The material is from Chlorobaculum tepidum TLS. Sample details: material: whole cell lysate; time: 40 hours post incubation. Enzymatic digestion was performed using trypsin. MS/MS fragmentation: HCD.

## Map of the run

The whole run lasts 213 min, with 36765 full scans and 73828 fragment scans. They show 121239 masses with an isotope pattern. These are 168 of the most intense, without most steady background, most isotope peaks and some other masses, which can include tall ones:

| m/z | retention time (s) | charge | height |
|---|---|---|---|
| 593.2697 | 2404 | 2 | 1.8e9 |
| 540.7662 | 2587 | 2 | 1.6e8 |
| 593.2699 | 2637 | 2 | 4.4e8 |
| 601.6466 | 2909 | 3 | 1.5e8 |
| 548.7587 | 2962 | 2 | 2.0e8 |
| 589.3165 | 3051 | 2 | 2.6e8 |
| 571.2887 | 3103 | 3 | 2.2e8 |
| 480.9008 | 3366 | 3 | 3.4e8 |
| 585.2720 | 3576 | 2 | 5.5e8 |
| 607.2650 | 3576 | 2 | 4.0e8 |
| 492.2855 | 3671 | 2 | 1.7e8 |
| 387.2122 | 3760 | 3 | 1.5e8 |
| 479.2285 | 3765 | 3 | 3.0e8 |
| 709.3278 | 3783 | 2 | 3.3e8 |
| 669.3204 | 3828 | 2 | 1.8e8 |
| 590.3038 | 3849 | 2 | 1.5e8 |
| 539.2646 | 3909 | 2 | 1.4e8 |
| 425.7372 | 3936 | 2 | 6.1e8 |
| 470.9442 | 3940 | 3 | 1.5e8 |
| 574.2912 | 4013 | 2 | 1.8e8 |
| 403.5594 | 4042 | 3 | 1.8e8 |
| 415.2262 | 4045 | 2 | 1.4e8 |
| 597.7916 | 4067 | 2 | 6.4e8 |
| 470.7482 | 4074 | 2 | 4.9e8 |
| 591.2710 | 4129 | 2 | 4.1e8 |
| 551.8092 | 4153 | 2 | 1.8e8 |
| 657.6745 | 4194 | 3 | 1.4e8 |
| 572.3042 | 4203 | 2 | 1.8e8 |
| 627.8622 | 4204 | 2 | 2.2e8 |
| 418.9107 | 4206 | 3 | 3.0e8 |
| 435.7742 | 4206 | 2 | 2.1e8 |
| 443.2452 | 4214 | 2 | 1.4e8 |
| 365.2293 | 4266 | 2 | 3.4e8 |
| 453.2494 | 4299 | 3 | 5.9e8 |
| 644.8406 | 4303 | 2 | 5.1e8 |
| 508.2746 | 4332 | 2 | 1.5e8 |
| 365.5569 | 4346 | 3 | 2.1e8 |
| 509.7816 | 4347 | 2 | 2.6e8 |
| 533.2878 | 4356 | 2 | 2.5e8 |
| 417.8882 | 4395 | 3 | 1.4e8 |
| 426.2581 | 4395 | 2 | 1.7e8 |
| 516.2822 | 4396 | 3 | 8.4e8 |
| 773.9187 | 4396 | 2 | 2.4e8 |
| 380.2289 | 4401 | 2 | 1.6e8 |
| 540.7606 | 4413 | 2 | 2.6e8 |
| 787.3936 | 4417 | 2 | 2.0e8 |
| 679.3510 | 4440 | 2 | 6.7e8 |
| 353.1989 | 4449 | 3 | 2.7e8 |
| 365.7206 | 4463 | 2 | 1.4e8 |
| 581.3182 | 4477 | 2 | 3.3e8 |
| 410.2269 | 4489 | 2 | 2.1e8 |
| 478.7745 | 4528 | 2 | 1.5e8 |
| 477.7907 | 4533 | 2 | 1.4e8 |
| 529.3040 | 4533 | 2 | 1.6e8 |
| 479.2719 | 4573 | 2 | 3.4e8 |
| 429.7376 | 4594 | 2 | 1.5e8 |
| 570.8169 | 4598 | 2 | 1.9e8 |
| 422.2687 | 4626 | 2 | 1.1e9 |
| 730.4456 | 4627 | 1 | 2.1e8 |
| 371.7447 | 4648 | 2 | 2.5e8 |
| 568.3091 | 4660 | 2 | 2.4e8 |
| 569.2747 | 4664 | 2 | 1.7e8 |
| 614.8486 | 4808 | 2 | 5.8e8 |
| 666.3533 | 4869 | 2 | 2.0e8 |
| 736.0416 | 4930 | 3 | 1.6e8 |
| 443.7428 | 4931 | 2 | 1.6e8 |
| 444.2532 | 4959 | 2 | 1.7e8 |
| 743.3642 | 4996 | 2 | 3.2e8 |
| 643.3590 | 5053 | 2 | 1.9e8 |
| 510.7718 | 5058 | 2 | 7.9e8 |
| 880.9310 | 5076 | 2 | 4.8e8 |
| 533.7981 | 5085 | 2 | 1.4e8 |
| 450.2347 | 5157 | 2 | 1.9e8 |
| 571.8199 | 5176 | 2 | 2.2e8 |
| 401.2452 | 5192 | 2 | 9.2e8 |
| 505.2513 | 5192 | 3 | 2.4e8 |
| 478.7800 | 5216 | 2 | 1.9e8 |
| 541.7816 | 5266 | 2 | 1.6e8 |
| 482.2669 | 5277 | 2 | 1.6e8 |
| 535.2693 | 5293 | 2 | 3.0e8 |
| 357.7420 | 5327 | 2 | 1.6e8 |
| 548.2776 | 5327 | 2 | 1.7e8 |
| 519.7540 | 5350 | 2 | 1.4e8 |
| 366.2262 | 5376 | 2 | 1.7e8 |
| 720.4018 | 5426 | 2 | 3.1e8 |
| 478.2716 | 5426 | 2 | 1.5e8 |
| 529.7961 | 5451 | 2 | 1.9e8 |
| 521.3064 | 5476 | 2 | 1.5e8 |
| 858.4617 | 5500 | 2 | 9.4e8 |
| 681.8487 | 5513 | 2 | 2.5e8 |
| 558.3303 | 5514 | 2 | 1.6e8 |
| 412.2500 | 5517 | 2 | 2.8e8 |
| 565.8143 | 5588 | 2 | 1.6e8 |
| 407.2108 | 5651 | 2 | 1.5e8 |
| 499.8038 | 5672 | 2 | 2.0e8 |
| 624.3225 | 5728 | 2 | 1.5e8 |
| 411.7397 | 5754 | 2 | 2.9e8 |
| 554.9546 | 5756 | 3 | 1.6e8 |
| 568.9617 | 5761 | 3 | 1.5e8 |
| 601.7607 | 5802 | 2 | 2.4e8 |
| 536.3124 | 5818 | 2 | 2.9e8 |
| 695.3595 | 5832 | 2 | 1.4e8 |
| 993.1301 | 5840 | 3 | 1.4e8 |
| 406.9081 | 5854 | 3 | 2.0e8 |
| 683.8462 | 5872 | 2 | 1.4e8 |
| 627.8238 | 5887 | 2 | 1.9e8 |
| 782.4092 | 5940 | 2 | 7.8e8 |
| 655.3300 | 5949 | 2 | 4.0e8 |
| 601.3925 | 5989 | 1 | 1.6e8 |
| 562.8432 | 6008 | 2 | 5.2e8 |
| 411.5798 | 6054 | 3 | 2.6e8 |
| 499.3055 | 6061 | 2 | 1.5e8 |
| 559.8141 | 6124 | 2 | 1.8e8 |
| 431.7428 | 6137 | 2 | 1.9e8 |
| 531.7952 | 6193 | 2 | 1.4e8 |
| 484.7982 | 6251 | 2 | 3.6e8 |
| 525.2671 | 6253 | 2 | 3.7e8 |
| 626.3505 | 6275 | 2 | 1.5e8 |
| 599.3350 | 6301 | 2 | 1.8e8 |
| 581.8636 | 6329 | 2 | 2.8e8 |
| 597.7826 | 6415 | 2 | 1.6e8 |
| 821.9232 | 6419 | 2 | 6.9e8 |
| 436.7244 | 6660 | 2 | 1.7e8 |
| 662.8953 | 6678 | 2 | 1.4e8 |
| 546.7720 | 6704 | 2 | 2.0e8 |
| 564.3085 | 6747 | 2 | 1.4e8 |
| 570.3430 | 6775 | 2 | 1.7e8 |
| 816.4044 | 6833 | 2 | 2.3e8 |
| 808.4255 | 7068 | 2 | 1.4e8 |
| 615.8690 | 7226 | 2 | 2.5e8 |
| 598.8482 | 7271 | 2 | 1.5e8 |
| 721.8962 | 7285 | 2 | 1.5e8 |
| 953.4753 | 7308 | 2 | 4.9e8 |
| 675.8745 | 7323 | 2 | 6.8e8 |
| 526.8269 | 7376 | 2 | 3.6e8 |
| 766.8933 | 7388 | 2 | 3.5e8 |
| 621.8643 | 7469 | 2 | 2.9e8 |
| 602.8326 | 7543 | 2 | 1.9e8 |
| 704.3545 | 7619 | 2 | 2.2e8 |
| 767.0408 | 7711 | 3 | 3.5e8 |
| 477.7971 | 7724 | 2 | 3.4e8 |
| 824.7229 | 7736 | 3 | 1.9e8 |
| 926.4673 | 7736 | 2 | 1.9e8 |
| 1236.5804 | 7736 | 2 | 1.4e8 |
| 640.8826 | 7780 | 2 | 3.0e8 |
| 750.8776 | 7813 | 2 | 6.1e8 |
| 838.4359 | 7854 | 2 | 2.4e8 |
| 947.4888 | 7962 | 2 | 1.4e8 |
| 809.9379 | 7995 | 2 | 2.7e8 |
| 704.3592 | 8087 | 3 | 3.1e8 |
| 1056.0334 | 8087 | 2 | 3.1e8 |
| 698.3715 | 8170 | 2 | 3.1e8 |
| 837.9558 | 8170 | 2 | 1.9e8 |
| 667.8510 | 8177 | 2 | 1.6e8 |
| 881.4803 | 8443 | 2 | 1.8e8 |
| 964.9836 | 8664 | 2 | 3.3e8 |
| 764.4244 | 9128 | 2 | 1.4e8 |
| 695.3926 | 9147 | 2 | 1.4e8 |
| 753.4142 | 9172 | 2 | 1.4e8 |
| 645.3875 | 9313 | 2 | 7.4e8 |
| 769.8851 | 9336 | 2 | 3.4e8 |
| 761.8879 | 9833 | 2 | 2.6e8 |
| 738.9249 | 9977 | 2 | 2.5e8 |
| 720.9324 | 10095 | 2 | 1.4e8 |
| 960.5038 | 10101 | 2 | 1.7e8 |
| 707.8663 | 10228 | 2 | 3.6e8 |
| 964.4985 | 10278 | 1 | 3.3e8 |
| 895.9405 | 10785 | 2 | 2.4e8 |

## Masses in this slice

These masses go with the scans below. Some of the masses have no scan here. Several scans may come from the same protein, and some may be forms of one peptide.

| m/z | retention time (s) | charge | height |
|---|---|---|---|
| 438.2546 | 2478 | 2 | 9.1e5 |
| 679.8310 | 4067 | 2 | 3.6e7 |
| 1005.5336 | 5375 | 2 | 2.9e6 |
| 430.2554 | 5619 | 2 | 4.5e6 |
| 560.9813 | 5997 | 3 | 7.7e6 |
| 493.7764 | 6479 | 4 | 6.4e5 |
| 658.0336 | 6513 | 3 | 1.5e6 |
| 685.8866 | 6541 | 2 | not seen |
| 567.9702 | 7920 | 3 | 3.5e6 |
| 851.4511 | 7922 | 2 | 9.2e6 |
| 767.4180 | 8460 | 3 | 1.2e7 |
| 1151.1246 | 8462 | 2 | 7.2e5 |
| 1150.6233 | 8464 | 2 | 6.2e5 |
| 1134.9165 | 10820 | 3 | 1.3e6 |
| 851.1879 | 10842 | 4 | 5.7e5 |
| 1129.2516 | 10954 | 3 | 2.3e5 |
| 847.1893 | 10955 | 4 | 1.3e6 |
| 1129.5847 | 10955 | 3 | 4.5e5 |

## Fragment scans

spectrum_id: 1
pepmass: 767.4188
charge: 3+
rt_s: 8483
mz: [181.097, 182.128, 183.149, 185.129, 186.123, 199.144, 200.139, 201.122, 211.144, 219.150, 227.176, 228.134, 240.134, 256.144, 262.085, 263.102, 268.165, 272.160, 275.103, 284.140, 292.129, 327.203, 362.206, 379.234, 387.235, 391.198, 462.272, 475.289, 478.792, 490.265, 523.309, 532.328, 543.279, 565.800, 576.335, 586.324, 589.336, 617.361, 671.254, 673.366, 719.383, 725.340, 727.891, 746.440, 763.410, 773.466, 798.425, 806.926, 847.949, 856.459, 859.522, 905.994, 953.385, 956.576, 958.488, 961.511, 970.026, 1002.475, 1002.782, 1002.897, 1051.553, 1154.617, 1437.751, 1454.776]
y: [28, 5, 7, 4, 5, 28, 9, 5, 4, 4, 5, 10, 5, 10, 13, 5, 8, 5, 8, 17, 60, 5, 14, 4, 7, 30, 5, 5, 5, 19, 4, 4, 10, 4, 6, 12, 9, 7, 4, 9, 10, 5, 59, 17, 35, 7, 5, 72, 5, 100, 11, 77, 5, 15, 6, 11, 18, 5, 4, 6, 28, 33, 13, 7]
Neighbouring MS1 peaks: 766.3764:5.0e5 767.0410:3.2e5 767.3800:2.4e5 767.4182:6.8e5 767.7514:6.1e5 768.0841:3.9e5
Best candidate: VVYQVVSAPWPVSDREIISR
Reliability: secure
Alternatives: none found
From: START domain-containing protein (CT1170, Q8KD84)
Assigned peaks: b2 199.144 | internal-QV-CO 200.139 | internal-IS 201.122 | internal-II 227.176 | internal-QV 228.134 | internal-PW-CO 256.144 | internal-PW 284.140 | internal-YQ 292.129 | internal-QVV 327.203 | b3 362.206 | y6 2+ 387.235 | internal-VYQ 391.198 | a4 462.272 | b4 490.265 | y10 2+ 586.324 | b5 589.336 | y5 617.361 | y12-NH3 2+ 719.383 | y12 2+ 727.891 | y13 2+ 763.410 | y6 773.466 | y14 2+ 806.926 | y15-NH3 2+ 847.949 | y15 2+ 856.459 | y16 2+ 905.994 | y8-NH3 958.488 | y17-NH3 2+ 961.511 | y17 2+ 970.026 | y18 2+ 1051.553 | y10-NH3 1154.617 | y12-NH3 1437.751 | y12 1454.776
Looks chimeric with: GGM[+15.9949]IM[+15.9949]MGKDFENPLGLTINTK, charge 3, m/z 767.04; its peaks: b3 262.085 | y4 475.289 | y5 576.335 | y7 746.440 | y8 859.522 | b9 953.385 | y9 956.576

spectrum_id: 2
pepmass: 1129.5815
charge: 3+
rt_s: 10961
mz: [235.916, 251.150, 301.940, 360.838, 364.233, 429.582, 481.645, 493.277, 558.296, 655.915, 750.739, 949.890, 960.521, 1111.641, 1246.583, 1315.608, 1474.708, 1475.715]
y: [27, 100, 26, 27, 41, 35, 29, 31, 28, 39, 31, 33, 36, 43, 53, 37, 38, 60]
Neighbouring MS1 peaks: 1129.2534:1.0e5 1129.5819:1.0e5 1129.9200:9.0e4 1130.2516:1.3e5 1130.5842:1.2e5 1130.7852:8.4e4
Best candidate: LHIEPAGEIPSWLANIAVIDTPYHTLNNMR as its M+1 isotope
Reliability: uncertain
Alternatives: LHIEPAGEIPSWLAN[+0.9840]IAVIDTPYHTLNNMR, outside chance
Deamidation and a 13C precursor both add about 1 Da.
From: START domain-containing protein (CT1170, Q8KD84), if the peptide is right
Assigned peaks under the best match: b2 251.150 | b3 364.233 | b4 493.277 | b9 960.521 | y10 1246.583 | y12 1474.708 | y12 isotope 1475.715

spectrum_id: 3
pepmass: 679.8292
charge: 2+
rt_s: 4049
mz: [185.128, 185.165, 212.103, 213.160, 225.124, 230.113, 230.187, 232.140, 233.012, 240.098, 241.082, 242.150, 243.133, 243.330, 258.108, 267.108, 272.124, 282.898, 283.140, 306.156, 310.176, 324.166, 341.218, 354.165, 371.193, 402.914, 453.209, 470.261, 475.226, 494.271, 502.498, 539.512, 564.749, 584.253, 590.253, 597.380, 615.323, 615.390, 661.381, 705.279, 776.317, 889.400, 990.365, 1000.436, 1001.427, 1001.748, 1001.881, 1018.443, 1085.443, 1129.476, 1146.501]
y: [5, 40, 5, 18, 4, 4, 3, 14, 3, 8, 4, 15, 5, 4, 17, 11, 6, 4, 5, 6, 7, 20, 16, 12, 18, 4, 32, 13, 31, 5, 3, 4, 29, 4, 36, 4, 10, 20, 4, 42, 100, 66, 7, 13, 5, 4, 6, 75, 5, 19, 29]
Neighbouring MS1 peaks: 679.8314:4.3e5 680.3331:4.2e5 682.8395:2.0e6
Best candidate: VLQELADDNEGR
Reliability: secure
Alternatives: none found
From: START domain-containing protein (CT1170, Q8KD84)
Assigned peaks: internal-LA 185.128 | a2 185.165 | b2 213.160 | internal-EL-H2O 225.124 | internal-QE-CO 230.113 | y2 232.140 | internal-QE-H2O 240.098 | internal-LQ 242.150 | internal-EL 243.133 | internal-QE 258.108 | b3 341.218 | internal-LQE 371.193 | b4 470.261 | y4 475.226 | y10-H2O 2+ 564.749 | y5 590.253 | y6 705.279 | y7 776.317 | y8 889.400 | y9-H2O 1000.436 | y9 1018.443 | y10-NH3 1129.476 | y10 1146.501

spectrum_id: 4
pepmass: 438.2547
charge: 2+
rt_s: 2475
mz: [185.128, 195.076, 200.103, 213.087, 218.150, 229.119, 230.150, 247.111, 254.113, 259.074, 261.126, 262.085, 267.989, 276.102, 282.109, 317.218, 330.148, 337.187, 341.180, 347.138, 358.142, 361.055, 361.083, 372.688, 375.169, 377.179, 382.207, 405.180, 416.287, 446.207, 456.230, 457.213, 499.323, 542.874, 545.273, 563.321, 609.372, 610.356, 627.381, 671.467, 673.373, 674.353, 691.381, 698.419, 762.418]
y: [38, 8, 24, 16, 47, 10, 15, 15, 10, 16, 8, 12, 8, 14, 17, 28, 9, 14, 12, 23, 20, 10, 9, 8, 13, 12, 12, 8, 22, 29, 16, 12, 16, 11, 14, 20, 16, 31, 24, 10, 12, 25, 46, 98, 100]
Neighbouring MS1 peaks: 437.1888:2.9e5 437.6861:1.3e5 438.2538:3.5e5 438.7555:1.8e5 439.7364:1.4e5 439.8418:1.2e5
Best candidate: IAQM[+15.9949]VVAK
Reliability: secure
Alternatives: none found
From: Deoxyuridine 5'-triphosphate nucleotidohydrolase (dut, O68992)
Assigned peaks: b2 185.128 | y2 218.150 | y3 317.218 | internal-AQM[+15.9949] 347.138 | internal-QM[+15.9949]V 375.169 | y4 416.287 | internal-AQM[+15.9949]V 446.207 | y5-CH4SO 499.323 | y5 563.321 | y6-CH4SO 627.381 | y6-NH3 674.353 | y6 691.381 | y7-CH4SO 698.419 | y7 762.418

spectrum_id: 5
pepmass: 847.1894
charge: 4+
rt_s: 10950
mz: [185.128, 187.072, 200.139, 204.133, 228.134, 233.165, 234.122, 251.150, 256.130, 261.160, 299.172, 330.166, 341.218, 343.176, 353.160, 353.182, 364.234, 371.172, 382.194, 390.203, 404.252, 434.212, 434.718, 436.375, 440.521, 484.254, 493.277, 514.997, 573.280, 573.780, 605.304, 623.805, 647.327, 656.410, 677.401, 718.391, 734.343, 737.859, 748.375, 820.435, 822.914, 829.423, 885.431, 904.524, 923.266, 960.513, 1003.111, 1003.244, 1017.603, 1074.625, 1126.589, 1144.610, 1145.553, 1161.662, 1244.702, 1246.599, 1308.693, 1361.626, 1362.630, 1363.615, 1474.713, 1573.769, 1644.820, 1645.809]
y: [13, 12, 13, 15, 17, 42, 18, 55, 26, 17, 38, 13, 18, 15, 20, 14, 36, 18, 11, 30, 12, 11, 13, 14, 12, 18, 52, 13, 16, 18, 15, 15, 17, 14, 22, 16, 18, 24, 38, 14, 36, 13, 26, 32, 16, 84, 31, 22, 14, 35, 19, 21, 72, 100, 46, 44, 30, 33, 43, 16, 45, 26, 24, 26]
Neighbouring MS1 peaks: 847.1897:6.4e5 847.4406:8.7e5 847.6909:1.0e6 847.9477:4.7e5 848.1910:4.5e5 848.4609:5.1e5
Best candidate: LHIEPAGEIPSWLANIAVIDTPYHTLNNMR
Reliability: secure
Alternatives: none found
From: START domain-containing protein (CT1170, Q8KD84)
Assigned peaks: internal-LA 185.128 | internal-GE 187.072 | internal-NI-CO 200.139 | internal-NI 228.134 | b2 251.150 | internal-LAN 299.172 | internal-IDT 330.166 | internal-PSW-H2O 353.160 | b3 364.234 | internal-PSW 371.172 | y7-H2O 2+ 434.212 | internal-IPSW 484.254 | b4 493.277 | y9 2+ 573.280 | y9 2+ isotope 573.780 | y10 2+ 623.805 | y5 647.327 | b7 718.391 | y12 2+ 737.859 | y6 748.375 | y14 2+ 822.914 | b8-H2O 829.423 | y7 885.431 | b9 960.513 | b11-H2O 1126.589 | b11 1144.610 | y9 1145.553 | y10 1246.599 | y11 1361.626 | y11 isotope 1362.630 | y12 1474.713 | y13 1573.769 | y14 1644.820
Looks chimeric with: VSSIM[+15.9949]SGLNIFELLR, charge 2, m/z 847.96; its peaks: y5 677.401 | y7 904.524 | y8 1017.603 | y9 1074.625 | y10 1161.662 | y11 1308.693

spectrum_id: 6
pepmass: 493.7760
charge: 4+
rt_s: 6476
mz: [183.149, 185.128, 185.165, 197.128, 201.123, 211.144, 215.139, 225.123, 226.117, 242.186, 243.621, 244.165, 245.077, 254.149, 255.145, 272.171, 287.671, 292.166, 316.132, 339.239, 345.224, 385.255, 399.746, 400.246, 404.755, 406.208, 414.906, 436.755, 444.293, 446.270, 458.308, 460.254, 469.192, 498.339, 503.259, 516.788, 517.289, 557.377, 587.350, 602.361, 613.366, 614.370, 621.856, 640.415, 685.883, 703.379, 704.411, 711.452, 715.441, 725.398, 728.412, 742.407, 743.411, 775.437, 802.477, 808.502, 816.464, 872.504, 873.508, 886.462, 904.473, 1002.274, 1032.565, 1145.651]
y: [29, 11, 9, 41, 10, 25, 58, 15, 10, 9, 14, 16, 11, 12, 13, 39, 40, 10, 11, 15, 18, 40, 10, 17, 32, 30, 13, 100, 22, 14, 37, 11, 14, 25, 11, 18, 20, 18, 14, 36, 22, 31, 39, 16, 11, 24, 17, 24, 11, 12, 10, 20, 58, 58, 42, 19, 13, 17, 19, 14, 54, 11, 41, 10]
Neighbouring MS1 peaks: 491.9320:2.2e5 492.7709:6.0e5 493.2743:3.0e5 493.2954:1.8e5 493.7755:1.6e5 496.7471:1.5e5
Best candidate: YKNPVGAPLKESTEGIIR
Reliability: secure
Alternatives: none found
From: START domain-containing protein (CT1170, Q8KD84)
Assigned peaks: internal-GAP 226.117 | b4-NH3 2+ 243.621 | internal-PVG 254.149 | b2 292.166 | internal-PLK 339.239 | b3 406.208 | y11 3+ 414.906 | y4 458.308 | b4 503.259 | y9 2+ 516.788 | y9 2+ isotope 517.289 | y5 587.350 | y11 2+ 621.856 | y13 2+ 685.883 | y7 775.437 | y8-H2O 886.462 | y8 904.473 | y9 1032.565 | y10 1145.651
Looks chimeric with: ELEDILPR, charge 2, m/z 492.77; its peaks: y2 272.171 | y3 385.255 | y4 498.339 | y5 613.366 | y6 742.407

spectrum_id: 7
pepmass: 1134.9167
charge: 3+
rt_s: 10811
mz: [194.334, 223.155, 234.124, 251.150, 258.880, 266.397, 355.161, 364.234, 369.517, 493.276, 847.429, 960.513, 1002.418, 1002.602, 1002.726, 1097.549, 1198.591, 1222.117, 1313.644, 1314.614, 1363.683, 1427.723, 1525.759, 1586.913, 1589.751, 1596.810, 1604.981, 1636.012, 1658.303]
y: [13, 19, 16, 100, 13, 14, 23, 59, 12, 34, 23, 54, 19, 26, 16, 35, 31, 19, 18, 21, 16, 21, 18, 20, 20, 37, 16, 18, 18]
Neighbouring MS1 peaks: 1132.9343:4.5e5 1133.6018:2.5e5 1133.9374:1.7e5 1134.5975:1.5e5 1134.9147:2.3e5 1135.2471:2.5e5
Best candidate: LHIEPAGEIPSWLANIAVIDTPYHTLNNM[+15.9949]R as its M+1 isotope
Reliability: uncertain
Alternatives: none found
From: START domain-containing protein (CT1170, Q8KD84), if the peptide is right
Assigned peaks: a2 223.155 | b2 251.150 | internal-EPAG 355.161 | b3 364.234 | b4 493.276 | b8 847.429 | b9 960.513 | y9-CH4SO 1097.549 | y10-CH4SO 1198.591 | y14-CH4SO 1596.810

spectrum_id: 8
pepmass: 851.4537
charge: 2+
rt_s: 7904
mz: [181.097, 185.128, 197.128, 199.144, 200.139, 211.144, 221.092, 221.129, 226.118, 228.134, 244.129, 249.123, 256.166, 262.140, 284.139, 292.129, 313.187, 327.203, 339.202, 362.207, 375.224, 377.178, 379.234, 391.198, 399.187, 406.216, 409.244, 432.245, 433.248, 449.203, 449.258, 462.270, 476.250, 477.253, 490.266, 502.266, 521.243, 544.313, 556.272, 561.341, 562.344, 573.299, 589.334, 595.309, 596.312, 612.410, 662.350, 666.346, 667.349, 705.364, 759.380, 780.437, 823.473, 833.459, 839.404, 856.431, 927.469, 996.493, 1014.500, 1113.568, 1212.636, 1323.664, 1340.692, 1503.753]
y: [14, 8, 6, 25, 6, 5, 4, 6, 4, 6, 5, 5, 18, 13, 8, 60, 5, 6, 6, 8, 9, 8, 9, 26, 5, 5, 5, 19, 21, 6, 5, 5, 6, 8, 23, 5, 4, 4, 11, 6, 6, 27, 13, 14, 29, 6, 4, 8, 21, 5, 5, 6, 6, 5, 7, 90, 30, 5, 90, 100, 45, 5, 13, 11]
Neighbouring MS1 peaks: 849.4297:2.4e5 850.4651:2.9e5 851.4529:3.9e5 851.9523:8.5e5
Compared with scan 1, this peptide measures about 598.34 Da lighter. Recurring here: that scan's b2, b3, b4 and b5. Moved by the same mass: that scan's y12 to 856.431 (y7 here).
Best candidate: VVYQVVSAPWPVSDR
Reliability: secure
Alternatives: none found
From: START domain-containing protein (CT1170, Q8KD84)
Assigned peaks: internal-PV 197.128 | b2 199.144 | internal-QV-CO 200.139 | internal-QV 228.134 | internal-PW 284.139 | internal-YQ 292.129 | internal-QVV 327.203 | b3 362.207 | y3 377.178 | internal-VYQ 391.198 | internal-PVSD 399.187 | a4 462.270 | y4 476.250 | b4 490.266 | y5-NH3 556.272 | a5 561.341 | y5 573.299 | b5 589.334 | y6 759.380 | y7-NH3 839.404 | y7 856.431 | y8 927.469 | y9-H2O 996.493 | y9 1014.500 | y10 1113.568 | y11 1212.636 | y12-NH3 1323.664 | y12 1340.692 | y13 1503.753

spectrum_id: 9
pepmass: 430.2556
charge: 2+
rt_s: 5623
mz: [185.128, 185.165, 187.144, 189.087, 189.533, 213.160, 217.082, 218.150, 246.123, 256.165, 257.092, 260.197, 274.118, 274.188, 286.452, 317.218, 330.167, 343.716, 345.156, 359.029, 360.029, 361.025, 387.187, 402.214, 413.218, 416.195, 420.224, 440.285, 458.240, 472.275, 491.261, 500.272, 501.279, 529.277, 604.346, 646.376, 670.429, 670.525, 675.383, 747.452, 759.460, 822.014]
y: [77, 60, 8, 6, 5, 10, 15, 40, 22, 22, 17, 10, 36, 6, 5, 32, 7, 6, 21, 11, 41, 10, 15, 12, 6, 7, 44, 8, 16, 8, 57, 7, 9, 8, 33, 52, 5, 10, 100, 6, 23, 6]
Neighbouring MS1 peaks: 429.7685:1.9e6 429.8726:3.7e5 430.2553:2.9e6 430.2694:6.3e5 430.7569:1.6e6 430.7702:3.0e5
Relative to scan 4, this peptide measures about 16.00 Da lighter. Recurring here: scan 4's b2, y2 and y3. Moved by the same mass: that scan's y6 to 675.383.
Best candidate: IAQMVVAK
Reliability: favoured
Alternatives: none found
From: Deoxyuridine 5'-triphosphate nucleotidohydrolase (dut, O68992), if the peptide is right
Assigned peaks: b2 185.128 | y2 218.150 | y3 317.218 | internal-QMVV 458.240 | y6 675.383

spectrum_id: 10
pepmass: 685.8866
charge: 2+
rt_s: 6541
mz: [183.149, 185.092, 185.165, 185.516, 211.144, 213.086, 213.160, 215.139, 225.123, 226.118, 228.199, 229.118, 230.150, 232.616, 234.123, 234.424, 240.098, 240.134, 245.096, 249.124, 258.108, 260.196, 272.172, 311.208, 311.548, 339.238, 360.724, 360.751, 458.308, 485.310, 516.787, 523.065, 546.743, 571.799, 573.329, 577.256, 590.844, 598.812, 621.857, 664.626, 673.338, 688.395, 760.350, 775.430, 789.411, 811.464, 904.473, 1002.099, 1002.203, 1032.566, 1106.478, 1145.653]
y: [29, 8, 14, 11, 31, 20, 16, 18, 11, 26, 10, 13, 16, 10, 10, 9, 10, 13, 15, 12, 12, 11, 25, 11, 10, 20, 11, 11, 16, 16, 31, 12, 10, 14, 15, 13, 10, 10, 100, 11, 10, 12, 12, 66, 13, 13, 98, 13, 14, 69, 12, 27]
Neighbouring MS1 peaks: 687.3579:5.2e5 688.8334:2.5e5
Compared with scan 6, this peptide measures about 601.32 Da lighter. Shared peaks include that scan's y4, y7, y8, y9, y9 2+, y10 and y11 2+.
Best candidate: GAPLKESTEGIIR
Reliability: secure
Alternatives: none found
From: START domain-containing protein (CT1170, Q8KD84)
Assigned peaks: internal-PL-CO 183.149 | internal-PL 211.144 | b3 226.118 | internal-PLK 339.238 | y4 458.308 | y9 2+ 516.787 | y10 2+ 573.329 | y11 2+ 621.857 | y6 688.395 | y7 775.430 | y8 904.473 | y9 1032.566 | y10 1145.653

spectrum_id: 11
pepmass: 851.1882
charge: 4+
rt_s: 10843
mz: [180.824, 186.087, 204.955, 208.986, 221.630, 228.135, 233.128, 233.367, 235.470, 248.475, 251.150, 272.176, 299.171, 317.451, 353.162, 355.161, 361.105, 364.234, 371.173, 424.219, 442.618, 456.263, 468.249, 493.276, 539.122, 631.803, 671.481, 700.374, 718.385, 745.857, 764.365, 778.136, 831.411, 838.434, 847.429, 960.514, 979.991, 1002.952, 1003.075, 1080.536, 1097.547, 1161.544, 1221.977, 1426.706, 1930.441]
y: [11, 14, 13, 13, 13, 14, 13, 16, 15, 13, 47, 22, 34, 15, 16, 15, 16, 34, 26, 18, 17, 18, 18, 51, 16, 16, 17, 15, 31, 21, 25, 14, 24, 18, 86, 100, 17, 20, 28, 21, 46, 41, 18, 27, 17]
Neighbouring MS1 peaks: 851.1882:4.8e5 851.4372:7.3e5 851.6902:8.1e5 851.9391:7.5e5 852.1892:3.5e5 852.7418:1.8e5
Compared with scan 5, the neutral mass is about 16.00 Da heavier. Recurring here: that scan's b2, b3, b4, b7 and b9. Moved by the same mass, divided by the ion's charge: scan 5's y6 to 764.365, y9 to 1161.544, y10 2+ to 631.803, y12 2+ to 745.857.
Best candidate: LHIEPAGEIPSWLANIAVIDTPYHTLNNM[+15.9949]R
Reliability: probable
Alternatives: none found
From: START domain-containing protein (CT1170, Q8KD84)
Assigned peaks: internal-AN 186.087 | internal-NI 228.135 | b2 251.150 | internal-LAN 299.171 | internal-PSW-H2O 353.162 | internal-EPAG 355.161 | b3 364.234 | internal-PSW 371.173 | b8 2+ 424.219 | b4 493.276 | y10 2+ 631.803 | b7-H2O 700.374 | b7 718.385 | y12 2+ 745.857 | y6 764.365 | b8 847.429 | b9 960.514 | y17 2+ 979.991 | y9-CH4SO 1097.547 | y9 1161.544 | y12-CH4SO 1426.706

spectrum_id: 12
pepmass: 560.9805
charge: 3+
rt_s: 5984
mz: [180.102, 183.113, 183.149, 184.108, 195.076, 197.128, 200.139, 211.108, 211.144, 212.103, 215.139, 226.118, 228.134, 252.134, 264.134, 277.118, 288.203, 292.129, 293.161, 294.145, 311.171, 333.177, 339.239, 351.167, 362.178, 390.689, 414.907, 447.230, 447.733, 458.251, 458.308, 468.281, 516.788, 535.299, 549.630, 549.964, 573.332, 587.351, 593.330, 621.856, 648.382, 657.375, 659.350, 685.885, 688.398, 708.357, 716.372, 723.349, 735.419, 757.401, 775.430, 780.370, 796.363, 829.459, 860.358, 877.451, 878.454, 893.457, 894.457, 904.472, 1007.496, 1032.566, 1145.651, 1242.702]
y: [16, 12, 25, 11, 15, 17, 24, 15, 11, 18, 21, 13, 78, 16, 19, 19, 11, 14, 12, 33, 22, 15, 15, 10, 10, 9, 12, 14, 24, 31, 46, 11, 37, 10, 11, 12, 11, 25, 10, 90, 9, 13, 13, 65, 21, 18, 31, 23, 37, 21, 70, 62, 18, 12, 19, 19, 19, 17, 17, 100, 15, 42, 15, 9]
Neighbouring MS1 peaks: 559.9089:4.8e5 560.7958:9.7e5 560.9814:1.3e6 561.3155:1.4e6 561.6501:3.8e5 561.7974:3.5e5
Compared with scan 6, this peptide measures about 291.16 Da lighter. The peaks in common include that scan's y5, y7, y8, y9, y9 2+, y10, y11 2+ and y13 2+. Shifted by that mass: that scan's b4 to 212.103 (b2 here).
Best candidate: NPVGAPLKESTEGIIR
Reliability: secure
Alternatives: none found
From: START domain-containing protein (CT1170, Q8KD84)
Assigned peaks: internal-PL-CO 183.149 | a2 184.108 | b2-NH3 195.076 | internal-PV 197.128 | internal-PL 211.144 | b2 212.103 | internal-GAP 226.118 | y2 288.203 | b3-H2O 293.161 | b3-NH3 294.145 | b3 311.171 | internal-PLK 339.239 | b4-NH3 351.167 | y4 458.308 | internal-PLKE 468.281 | y9 2+ 516.788 | y10 2+ 573.332 | y5 587.351 | y11 2+ 621.856 | y12 2+ 657.375 | y13 2+ 685.885 | y6 688.398 | y14 2+ 735.419 | y7 775.430 | y8 904.472 | y9 1032.566 | y10 1145.651 | y11 1242.702
Looks chimeric with: LNIGPM[+15.9949]GFAGK, charge 2, m/z 560.80; its peaks: b2 228.134 | y7 723.349 | y8 780.370 | y9 893.457 | y10 1007.496

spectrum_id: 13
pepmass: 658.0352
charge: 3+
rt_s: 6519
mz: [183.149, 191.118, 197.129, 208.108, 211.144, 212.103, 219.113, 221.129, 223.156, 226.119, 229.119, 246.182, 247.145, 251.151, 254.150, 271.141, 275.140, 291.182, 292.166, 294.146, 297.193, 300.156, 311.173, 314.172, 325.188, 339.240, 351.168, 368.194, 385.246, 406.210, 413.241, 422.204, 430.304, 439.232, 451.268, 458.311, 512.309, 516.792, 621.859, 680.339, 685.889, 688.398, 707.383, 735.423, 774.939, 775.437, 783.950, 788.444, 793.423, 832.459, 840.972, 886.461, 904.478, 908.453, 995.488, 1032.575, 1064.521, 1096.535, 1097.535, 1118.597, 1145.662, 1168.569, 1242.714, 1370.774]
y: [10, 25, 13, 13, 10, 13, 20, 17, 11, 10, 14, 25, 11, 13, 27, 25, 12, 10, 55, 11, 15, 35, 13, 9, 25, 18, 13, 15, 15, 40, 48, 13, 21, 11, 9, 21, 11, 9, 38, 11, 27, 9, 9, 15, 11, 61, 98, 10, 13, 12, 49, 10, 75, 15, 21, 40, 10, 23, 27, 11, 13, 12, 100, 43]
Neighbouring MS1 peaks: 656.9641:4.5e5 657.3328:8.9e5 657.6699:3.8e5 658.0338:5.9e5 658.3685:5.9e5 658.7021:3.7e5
Same neutral mass as scan 6, at another charge. Shared peaks include that scan's y4, y7, y8, y9, y9 2+, y10, y11 2+ and y13 2+.
Best candidate: YKNPVGAPLKESTEGIIR
Reliability: secure
Alternatives: none found
From: START domain-containing protein (CT1170, Q8KD84)
Assigned peaks: internal-PL-CO 183.149 | internal-PV 197.129 | internal-PL 211.144 | internal-NP 212.103 | internal-GAP 226.119 | internal-PVG 254.150 | b2-NH3 275.140 | b2 292.166 | internal-EGI 300.156 | internal-NPV 311.173 | internal-PVGA 325.188 | internal-PLK 339.240 | internal-NPVG 368.194 | b3 406.210 | internal-EGII 413.241 | y4 458.311 | y9 2+ 516.792 | y11 2+ 621.859 | y13 2+ 685.889 | y6 688.398 | y14 2+ 735.423 | y15-H2O 2+ 774.939 | y7 775.437 | y15 2+ 783.950 | y16-NH3 2+ 832.459 | y16 2+ 840.972 | y8-H2O 886.461 | y8 904.478 | y9 1032.575 | y10 1145.662 | y11 1242.714 | y13 1370.774

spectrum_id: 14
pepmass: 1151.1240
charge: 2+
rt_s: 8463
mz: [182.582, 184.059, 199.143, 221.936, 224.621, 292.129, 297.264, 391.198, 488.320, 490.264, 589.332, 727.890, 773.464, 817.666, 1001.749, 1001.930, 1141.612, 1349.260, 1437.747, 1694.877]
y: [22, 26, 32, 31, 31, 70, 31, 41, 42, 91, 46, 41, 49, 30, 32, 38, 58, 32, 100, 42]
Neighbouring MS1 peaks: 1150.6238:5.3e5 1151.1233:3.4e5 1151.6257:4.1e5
Best candidate: VVYQVVSAPWPVSDREIISR as its M+1 isotope
Reliability: probable
Alternatives: none found
From: START domain-containing protein (CT1170, Q8KD84)
Assigned peaks: b2 199.143 | internal-YQ 292.129 | internal-VYQ 391.198 | y4 488.320 | b4 490.264 | b5 589.332 | y12 2+ 727.890 | y6 773.464 | precursor-H2O 2+ 1141.612 | y12-NH3 1437.747 | y15-NH3 1694.877

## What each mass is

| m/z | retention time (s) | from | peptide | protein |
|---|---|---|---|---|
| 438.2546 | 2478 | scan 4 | IAQM[+15.9949]VVAK | dut |
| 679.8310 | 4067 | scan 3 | VLQELADDNEGR | START domain-containing protein (Q8KD84) |
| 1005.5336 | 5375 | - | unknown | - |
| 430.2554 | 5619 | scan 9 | IAQMVVAK (uncertain) | dut, if the peptide is right |
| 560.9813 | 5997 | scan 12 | NPVGAPLKESTEGIIR | START domain-containing protein (Q8KD84) |
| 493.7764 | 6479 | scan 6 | YKNPVGAPLKESTEGIIR | START domain-containing protein (Q8KD84) |
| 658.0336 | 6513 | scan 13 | YKNPVGAPLKESTEGIIR | START domain-containing protein (Q8KD84) |
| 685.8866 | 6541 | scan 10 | GAPLKESTEGIIR | START domain-containing protein (Q8KD84) |
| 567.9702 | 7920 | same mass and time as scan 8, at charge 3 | VVYQVVSAPWPVSDR | START domain-containing protein (Q8KD84) |
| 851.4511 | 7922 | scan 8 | VVYQVVSAPWPVSDR | START domain-containing protein (Q8KD84) |
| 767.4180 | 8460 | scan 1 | VVYQVVSAPWPVSDREIISR | START domain-containing protein (Q8KD84) |
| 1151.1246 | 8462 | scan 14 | VVYQVVSAPWPVSDREIISR as its M+1 isotope | START domain-containing protein (Q8KD84) |
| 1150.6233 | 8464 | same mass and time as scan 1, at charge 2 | VVYQVVSAPWPVSDREIISR | START domain-containing protein (Q8KD84) |
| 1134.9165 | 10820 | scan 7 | LHIEPAGEIPSWLANIAVIDTPYHTLNNM[+15.9949]R as its M+1 isotope (only a guess) | START domain-containing protein (Q8KD84), if the peptide is right |
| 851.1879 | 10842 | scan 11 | LHIEPAGEIPSWLANIAVIDTPYHTLNNM[+15.9949]R | START domain-containing protein (Q8KD84) |
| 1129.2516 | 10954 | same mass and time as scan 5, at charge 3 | LHIEPAGEIPSWLANIAVIDTPYHTLNNMR | START domain-containing protein (Q8KD84) |
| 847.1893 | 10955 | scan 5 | LHIEPAGEIPSWLANIAVIDTPYHTLNNMR | START domain-containing protein (Q8KD84) |
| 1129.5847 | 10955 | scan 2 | LHIEPAGEIPSWLANIAVIDTPYHTLNNMR as its M+1 isotope (only a guess) | START domain-containing protein (Q8KD84), if the peptide is right |

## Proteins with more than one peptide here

- Scans 1, 3, 5, 6, 8, 10, 11, 12, 13 and 14: 7 peptides of START domain-containing protein (CT1170, Q8KD84). These scans cover residues 71-102, 157-186 and 194-211 of its 219 residues. Scans 2 and 7 may belong here too.